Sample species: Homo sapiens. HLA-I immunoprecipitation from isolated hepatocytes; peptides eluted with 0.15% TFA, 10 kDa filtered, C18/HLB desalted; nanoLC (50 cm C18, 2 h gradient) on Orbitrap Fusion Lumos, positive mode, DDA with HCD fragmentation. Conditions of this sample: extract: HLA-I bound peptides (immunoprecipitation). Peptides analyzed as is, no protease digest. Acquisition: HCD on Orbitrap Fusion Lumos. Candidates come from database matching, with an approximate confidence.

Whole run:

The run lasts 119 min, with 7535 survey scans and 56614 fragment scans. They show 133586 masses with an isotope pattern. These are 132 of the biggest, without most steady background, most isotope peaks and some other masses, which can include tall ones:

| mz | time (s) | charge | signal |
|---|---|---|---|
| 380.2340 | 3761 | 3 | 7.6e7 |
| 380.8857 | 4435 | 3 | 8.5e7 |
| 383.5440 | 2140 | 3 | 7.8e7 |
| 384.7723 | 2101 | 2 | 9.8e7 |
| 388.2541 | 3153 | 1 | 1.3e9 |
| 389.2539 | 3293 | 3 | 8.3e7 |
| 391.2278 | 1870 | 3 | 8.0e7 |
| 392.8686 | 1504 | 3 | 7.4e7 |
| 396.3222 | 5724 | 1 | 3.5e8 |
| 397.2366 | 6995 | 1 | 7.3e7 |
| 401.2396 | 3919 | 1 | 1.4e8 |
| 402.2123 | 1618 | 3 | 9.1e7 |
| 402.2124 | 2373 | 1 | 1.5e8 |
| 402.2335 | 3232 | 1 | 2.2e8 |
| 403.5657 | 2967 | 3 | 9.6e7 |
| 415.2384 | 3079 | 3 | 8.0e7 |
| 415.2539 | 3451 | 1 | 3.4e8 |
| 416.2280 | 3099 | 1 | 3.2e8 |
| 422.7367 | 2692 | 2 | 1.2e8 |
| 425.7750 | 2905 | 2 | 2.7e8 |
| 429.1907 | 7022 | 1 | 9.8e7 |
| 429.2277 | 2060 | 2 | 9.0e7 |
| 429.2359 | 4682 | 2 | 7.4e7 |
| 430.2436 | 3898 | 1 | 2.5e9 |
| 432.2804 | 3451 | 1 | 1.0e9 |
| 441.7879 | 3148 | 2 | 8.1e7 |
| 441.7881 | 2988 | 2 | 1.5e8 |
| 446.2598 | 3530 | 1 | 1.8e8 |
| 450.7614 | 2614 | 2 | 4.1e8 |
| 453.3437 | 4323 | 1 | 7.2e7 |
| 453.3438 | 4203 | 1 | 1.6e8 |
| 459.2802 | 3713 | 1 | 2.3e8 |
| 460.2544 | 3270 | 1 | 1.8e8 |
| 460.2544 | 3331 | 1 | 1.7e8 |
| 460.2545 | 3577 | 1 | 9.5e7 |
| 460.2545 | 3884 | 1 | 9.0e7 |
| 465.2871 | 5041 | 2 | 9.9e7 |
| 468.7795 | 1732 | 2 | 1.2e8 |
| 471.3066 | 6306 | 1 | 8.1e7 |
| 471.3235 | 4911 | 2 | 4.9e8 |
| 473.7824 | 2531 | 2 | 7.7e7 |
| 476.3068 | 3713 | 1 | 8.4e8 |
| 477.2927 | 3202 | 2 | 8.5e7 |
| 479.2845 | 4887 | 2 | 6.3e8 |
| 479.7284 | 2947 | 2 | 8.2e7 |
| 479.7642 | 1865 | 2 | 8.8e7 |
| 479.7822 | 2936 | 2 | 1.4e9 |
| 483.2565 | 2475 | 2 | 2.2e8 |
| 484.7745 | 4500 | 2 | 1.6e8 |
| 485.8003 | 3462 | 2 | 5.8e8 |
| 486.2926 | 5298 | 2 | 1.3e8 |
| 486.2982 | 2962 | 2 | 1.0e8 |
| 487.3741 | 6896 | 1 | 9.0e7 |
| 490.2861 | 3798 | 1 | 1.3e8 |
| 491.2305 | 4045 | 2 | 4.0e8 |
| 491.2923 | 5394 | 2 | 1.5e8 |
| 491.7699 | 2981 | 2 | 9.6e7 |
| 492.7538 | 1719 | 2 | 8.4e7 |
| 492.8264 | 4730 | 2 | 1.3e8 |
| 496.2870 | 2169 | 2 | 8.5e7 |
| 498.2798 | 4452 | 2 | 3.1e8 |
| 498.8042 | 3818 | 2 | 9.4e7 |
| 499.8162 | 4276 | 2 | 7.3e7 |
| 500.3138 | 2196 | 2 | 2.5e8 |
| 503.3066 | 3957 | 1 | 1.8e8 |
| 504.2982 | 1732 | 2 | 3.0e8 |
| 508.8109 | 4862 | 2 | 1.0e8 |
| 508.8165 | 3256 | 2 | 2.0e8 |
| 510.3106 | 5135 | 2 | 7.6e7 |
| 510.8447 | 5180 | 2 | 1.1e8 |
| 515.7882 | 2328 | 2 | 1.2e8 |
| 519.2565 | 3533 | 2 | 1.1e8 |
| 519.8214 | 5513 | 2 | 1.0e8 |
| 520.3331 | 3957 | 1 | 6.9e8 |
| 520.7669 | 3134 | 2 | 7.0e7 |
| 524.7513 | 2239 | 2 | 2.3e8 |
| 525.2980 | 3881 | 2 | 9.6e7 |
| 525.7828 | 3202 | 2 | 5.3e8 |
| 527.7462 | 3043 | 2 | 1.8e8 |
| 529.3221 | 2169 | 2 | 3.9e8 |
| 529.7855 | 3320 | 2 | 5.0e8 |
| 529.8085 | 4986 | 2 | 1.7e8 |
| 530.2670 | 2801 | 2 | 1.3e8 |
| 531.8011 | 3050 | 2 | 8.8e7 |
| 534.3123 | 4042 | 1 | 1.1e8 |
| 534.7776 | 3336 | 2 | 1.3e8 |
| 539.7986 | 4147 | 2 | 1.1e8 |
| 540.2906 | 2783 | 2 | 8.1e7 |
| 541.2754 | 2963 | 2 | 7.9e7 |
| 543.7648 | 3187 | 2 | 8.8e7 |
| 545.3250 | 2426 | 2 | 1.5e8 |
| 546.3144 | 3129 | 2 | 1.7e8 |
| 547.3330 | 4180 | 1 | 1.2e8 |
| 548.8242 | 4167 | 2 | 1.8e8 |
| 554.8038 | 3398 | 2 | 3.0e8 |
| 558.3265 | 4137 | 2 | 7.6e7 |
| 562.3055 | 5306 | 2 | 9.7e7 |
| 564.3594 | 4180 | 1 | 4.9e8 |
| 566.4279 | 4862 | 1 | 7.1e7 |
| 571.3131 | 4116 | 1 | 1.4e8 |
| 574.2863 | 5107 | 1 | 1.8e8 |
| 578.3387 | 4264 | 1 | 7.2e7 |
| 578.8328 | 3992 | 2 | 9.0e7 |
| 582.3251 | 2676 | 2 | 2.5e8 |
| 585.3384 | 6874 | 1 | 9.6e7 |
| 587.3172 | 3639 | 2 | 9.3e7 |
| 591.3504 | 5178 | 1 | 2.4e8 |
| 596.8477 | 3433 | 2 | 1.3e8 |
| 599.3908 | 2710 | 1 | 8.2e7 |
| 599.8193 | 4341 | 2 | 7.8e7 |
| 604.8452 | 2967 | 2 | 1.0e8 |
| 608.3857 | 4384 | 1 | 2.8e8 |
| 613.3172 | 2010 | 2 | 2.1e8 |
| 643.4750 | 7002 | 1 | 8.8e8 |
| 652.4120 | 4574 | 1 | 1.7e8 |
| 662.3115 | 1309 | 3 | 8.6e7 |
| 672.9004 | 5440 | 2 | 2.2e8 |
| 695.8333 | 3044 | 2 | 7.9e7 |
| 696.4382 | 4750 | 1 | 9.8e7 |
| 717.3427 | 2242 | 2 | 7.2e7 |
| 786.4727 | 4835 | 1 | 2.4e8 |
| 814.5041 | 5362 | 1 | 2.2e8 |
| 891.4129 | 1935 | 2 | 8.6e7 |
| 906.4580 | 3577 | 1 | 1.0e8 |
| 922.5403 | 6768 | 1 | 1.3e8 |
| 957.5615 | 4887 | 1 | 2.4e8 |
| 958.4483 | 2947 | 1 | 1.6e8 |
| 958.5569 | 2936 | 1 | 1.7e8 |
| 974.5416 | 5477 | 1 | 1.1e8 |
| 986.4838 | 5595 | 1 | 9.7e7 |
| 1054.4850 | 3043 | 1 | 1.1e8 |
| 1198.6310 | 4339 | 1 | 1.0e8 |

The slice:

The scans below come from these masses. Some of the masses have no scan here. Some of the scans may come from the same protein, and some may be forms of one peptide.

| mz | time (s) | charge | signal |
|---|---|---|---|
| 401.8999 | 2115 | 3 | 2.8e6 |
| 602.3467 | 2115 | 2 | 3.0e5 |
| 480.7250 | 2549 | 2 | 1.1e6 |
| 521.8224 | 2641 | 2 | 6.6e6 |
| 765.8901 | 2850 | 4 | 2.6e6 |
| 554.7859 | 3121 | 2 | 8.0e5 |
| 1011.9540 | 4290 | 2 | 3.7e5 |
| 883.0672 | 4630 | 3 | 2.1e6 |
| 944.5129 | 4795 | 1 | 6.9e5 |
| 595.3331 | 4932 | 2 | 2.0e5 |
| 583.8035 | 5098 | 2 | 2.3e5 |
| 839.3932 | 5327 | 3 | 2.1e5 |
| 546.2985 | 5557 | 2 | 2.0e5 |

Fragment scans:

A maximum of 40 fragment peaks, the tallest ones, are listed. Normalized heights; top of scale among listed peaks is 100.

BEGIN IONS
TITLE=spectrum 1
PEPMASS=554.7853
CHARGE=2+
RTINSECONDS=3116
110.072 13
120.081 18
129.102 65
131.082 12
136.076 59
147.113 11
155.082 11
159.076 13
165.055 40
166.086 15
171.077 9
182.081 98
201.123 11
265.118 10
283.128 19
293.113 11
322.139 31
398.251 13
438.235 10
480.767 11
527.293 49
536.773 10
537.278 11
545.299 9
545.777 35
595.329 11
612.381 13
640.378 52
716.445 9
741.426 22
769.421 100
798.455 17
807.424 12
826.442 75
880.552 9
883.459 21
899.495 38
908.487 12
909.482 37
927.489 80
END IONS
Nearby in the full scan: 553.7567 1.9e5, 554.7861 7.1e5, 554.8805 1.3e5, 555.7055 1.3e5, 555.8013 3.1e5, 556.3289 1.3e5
Matches:
1. RLQELEGTY (0.99)
Fragment annotation: 769.421 b6+, 182.081 y1+, 927.489 b8+, 826.442 b7+, 136.076 Imm-Y, 640.378 b5+, 527.293 b4+, 899.495 a8+, 909.482 b8-H2O+, 545.777 precursor-H2O++, 322.139 y3-H2O+, 741.426 a6+, 283.128 y2+, 398.251 b3+, 159.076 GT internal, 612.381 a5+, 131.082 GT-CO internal, 265.118 y2-H2O+

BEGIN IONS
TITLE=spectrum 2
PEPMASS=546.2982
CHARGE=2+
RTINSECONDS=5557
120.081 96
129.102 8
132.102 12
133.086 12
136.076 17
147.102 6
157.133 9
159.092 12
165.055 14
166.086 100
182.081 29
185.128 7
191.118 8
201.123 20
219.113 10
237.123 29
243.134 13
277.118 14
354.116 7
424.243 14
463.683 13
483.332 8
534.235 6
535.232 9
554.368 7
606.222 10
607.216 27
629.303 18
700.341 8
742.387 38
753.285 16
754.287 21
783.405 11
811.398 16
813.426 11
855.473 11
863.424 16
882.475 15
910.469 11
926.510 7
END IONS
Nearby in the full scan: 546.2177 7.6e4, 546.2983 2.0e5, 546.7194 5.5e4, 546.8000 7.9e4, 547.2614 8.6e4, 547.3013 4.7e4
Matches:
1. DAWKQILAF (0.98)
Fragment annotation: 166.086 y1+, 120.081 Imm-F, 742.387 b6+, 237.123 y2+, 629.303 b5+, 159.092 Imm-W, 855.473 b7+, 219.113 y2-H2O+, 157.133 LA-CO internal, 483.332 KQIL internal, 185.128 LA internal, 926.510 b8+

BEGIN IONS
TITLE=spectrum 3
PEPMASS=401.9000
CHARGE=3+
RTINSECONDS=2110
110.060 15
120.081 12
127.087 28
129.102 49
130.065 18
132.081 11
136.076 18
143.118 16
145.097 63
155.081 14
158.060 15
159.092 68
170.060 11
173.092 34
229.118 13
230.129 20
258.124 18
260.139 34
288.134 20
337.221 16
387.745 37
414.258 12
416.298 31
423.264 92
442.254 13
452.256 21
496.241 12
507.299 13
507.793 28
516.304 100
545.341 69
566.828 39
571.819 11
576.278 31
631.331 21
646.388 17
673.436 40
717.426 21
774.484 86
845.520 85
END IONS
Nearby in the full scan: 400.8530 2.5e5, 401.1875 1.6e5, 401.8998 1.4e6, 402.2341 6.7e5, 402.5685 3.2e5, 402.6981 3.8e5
Matches:
1. ATWATKELRK (0.99)
Fragment annotation: 516.304 y8++, 423.264 y7++, 774.484 y6+, 845.520 y7+, 545.341 y4+, 159.092 Imm-W, 145.097 a2+, 129.102 y1-H2O+, 673.436 y5+, 566.828 y9++, 387.745 y6++, 260.139 TW-CO internal, 173.092 b2+, 416.298 y3+, 507.793 y8-NH3++, 288.134 TW internal, 230.129 WA-CO internal, 258.124 WA internal, 337.221 y5++, 155.081 b2-H2O+, 507.299 y8-H2O++, 414.258 y7-H2O++

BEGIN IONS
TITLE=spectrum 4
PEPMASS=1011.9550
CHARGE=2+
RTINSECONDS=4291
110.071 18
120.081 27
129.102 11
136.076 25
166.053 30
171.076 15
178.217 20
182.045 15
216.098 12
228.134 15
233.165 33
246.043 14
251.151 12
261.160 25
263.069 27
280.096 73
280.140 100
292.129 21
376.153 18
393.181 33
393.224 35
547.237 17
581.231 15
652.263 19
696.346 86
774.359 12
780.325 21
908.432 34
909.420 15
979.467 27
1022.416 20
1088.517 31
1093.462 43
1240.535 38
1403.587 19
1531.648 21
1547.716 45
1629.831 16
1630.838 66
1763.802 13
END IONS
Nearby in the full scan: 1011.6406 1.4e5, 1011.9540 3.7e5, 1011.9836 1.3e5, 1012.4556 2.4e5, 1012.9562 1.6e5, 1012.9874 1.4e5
Matches:
1. AQHDEAQQNAFYQVLNM[+15.9949] (0.99)
Fragment annotation: 280.096 y2+, 1093.462 b10+, 1240.535 b11+, 393.181 y3+, 166.053 y1+, 263.069 y2-NH3+, 120.081 Imm-F, 136.076 Imm-Y, 780.325 b7+, 1531.648 b13+, 292.129 YQ internal, 1022.416 b9+, 1403.587 b12+, 652.263 b6+, 110.071 Imm-H, 376.153 y3-NH3+, 547.237 b10++, 581.231 b5+, 228.134 QV internal, 216.098 y2-CH4SO+

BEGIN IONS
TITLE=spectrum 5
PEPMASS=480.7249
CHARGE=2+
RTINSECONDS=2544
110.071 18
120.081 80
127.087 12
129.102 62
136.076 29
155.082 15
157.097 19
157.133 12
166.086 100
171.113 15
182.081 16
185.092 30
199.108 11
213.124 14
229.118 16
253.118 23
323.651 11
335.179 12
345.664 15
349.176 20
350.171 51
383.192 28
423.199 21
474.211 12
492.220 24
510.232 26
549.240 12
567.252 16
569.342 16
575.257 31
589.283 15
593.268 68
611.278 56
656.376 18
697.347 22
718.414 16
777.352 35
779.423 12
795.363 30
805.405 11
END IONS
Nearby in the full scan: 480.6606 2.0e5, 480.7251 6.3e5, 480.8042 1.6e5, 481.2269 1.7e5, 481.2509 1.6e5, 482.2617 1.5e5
Matches:
1. TPSHSTPSF (0.99)
Fragment annotation: 166.086 y1+, 120.081 Imm-F, 593.268 b6-H2O+, 611.278 b6+, 350.171 y3+, 777.352 b8-H2O+, 185.092 PS internal, 795.363 b8+, 510.232 b5+, 492.220 b5-H2O+, 253.118 y2+, 423.199 b4+, 157.097 PS-CO internal, 110.071 Imm-H, 171.113 a2+, 345.664 b7-H2O++, 199.108 b2+

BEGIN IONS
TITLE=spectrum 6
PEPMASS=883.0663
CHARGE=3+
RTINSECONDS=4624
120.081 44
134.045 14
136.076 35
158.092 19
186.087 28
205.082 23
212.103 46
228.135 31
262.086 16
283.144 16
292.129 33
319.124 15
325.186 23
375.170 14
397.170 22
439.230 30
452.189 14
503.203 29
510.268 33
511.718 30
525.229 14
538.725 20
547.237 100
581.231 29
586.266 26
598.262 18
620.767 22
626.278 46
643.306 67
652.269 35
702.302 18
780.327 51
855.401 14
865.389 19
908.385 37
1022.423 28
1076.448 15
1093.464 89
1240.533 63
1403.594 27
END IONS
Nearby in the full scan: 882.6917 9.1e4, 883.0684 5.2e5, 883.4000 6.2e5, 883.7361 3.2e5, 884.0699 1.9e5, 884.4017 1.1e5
Compared with scan 4, this peptide measures about 624.28 Da heavier. Shared peaks include that scan's b5+, b6+, b7+, b9+, b10+, b10++, b11+ and b12+.
Matches:
1. AQHDEAQQNAFYQVLNM[+15.9949]PNLNAD (0.99)
Fragment annotation: 547.237 b10++, 1093.464 b10+, 643.306 y6+, 1240.533 b11+, 780.327 b7+, 212.103 PN internal, 626.278 y6-NH3+, 120.081 Imm-F, 908.385 b8+, 652.269 b6+, 136.076 Imm-Y, 292.129 YQ internal, 510.268 PNLNA internal, 228.135 QV internal, 511.718 b9++, 439.230 PNLN internal, 581.231 b5+, 503.203 b9-NH3++, 1022.423 b9+, 186.087 NA internal, 1403.594 b12+, 325.186 PNL internal, 205.082 y2+, 620.767 b11++, 538.725 b10-NH3++, 158.092 NA-CO internal, 702.302 b12++, 262.086 NM[+15.9949] internal, 319.124 y3+, 1076.448 b10-NH3+, 452.189 b4+, 375.170 LNM[+15.9949] internal, 134.045 y1+

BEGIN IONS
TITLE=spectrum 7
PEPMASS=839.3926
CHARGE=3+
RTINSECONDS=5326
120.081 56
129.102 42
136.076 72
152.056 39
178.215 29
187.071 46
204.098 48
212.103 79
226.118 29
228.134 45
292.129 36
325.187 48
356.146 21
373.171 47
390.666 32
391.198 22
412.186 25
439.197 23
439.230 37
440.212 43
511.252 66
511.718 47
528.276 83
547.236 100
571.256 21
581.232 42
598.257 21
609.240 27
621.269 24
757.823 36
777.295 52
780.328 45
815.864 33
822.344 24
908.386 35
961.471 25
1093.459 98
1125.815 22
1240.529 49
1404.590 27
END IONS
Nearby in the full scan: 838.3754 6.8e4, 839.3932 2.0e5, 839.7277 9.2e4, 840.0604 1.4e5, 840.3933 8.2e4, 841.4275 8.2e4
Compared with scan 6, this peptide measures about 131.02 Da lighter. Recurring here: that scan's b5+, b7+, b8+, b9++, b10+, b10++ and b11+.
Matches:
1. AQHDEAQQNAFYQVLNMPNLNA (0.90)
Fragment annotation: 547.236 b10++, 1093.459 b10+, 528.276 y5+, 212.103 PN internal, 136.076 Imm-Y, 511.252 y5-NH3+, 120.081 Imm-F, 1240.529 b11+, 204.098 y2+, 325.187 PNL internal, 511.718 b9++, 187.071 y2-NH3+, 228.134 QV internal, 780.328 b7+, 581.232 b5+, 439.230 PNLN internal, 757.823 b13-NH3++, 292.129 YQ internal, 908.386 b8+, 815.864 b14++, 390.666 b7++, 439.197 FYQ internal, 391.198 YQV internal

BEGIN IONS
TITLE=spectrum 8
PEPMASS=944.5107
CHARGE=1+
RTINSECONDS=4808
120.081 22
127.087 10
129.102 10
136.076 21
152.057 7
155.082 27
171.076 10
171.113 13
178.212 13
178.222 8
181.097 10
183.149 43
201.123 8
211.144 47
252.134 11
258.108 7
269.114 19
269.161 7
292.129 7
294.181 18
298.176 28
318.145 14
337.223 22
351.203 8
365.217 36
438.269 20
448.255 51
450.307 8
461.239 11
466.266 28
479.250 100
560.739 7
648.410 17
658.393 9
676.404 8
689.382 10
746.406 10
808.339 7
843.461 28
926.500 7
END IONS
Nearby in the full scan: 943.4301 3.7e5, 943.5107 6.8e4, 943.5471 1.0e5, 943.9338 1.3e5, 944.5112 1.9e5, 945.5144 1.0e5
Matches:
1. TPGPLPLSY (0.99)
Fragment annotation: 479.250 y4+, 448.255 b5-H2O+, 211.144 PL internal, 183.149 PL-CO internal, 365.217 PGPL internal, 843.461 y8+, 298.176 PLS internal, 466.266 b5+, 155.082 PG internal, 136.076 Imm-Y, 438.269 a5+, 269.114 y2+, 648.410 a7+, 171.113 a2+, 461.239 y4-H2O+, 252.134 PGP internal, 689.382 y6+, 746.406 y7+, 127.087 PG-CO internal, 658.393 b7-H2O+, 676.404 b7+, 201.123 LS internal, 926.500 precursor-H2O+

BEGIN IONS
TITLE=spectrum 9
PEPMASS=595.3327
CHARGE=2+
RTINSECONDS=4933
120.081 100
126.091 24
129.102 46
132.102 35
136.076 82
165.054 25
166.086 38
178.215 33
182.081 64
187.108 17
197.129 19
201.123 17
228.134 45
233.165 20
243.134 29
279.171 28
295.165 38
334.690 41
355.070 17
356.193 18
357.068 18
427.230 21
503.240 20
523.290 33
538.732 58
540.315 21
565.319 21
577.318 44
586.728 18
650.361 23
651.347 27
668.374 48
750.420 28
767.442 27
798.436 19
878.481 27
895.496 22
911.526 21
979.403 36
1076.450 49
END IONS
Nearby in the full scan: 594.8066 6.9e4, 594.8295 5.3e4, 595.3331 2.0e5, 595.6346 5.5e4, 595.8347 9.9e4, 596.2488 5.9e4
Matches:
1. QAINLQVQIY (0.99)
Fragment annotation: 136.076 Imm-Y, 182.081 y1+, 668.374 b6+, 295.165 y2+, 523.290 b5-NH3+, 750.420 b7-NH3+, 767.442 b7+, 878.481 b8-NH3+, 651.347 b6-NH3+, 895.496 b8+, 540.315 b5+, 427.230 b4+, 356.193 NLQ internal

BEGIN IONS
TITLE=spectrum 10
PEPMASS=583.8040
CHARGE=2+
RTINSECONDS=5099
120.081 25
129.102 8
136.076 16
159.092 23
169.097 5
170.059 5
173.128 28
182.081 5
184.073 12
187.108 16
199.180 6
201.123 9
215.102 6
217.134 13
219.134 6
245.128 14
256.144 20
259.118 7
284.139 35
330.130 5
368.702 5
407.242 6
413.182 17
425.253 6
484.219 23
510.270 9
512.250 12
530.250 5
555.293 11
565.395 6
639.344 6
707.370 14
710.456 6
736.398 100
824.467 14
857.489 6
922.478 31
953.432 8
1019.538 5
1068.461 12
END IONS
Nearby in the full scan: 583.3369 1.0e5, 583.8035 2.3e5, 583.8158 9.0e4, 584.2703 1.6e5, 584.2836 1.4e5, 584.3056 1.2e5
Matches:
1. FPWPSLRTY (0.99)
Fragment annotation: 736.398 y6+, 284.139 PW internal, 922.478 y7+, 173.128 SL-CO internal, 120.081 Imm-F, 159.092 Imm-W, 256.144 PW-CO internal, 136.076 Imm-Y, 245.128 b2+, 217.134 a2+, 510.270 y8++, 201.123 SL internal, 639.344 y5+, 368.702 y6++, 182.081 y1+, 1019.538 y8+

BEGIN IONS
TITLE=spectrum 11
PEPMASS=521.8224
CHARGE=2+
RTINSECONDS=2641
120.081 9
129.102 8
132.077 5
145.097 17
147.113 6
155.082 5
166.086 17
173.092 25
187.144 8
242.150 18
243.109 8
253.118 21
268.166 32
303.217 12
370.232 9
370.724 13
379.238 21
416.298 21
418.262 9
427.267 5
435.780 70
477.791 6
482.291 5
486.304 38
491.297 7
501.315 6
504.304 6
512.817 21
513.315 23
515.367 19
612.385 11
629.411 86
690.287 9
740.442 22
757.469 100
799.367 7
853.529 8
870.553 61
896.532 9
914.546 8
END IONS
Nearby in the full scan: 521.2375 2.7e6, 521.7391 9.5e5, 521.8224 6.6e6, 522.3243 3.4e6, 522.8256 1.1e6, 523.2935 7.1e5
Matches:
1. ATLQNVLRK (0.99)
Fragment annotation: 757.469 y6+, 629.411 y5+, 435.780 y7++, 870.553 y7+, 486.304 y8++, 268.166 b3-H2O+, 173.092 b2+, 513.315 precursor-NH3++, 416.298 y3+, 512.817 precursor-H2O++, 379.238 y6++, 515.367 y4+, 242.150 LQ internal, 145.097 a2+, 370.724 y6-NH3++, 303.217 y2+, 612.385 y5-NH3+, 896.532 b8+, 129.102 y1-H2O+, 243.109 QN internal, 853.529 y7-NH3+, 477.791 y8-NH3++, 147.113 y1+, 427.267 y7-NH3++, 155.082 b2-H2O+

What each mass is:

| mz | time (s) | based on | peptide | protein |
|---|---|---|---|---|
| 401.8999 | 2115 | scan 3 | ATWATKELRK | KPNB1 |
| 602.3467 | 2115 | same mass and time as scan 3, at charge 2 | ATWATKELRK | KPNB1 |
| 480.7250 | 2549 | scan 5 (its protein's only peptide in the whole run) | TPSHSTPSF | MUC3B (rests on one peptide) |
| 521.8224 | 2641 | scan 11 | ATLQNVLRK | KPNB1 |
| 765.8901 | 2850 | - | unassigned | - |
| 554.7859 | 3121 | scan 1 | RLQELEGTY | LAMB2 |
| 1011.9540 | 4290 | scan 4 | AQHDEAQQNAFYQVLNM[+15.9949] | spa of Staphylococcus aureus, a contaminant |
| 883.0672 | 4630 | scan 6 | AQHDEAQQNAFYQVLNM[+15.9949]PNLNAD | spa of Staphylococcus aureus, a contaminant |
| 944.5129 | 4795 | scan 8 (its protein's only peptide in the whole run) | TPGPLPLSY | MMRN2 (rests on one peptide) |
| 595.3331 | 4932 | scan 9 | QAINLQVQIY | LAMB2 |
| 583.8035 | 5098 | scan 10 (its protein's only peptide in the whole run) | FPWPSLRTY | AMFR (rests on one peptide) |
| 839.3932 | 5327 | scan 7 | AQHDEAQQNAFYQVLNMPNLNA | spa of Staphylococcus aureus, a contaminant |
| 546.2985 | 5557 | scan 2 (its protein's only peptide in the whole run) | DAWKQILAF | ACOT4 (rests on one peptide) |

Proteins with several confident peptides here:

- Scans 1 and 9: 2 peptides of Laminin subunit beta-2 (LAMB2, P55268). These scans cover residues 1751-1759 and 1785-1794 of its 1798 residues.
- Scans 3 and 11: 2 peptides of Importin subunit beta-1 (KPNB1, Q14974). These scans cover residues 586-594 and 862-871 of its 876 residues.
- Scans 4, 6 and 7: 3 peptides of Immunoglobulin G-binding protein A (spa, P38507, Staphylococcus aureus), a common contaminant. These scans cover residues 37-59 of its 508 residues.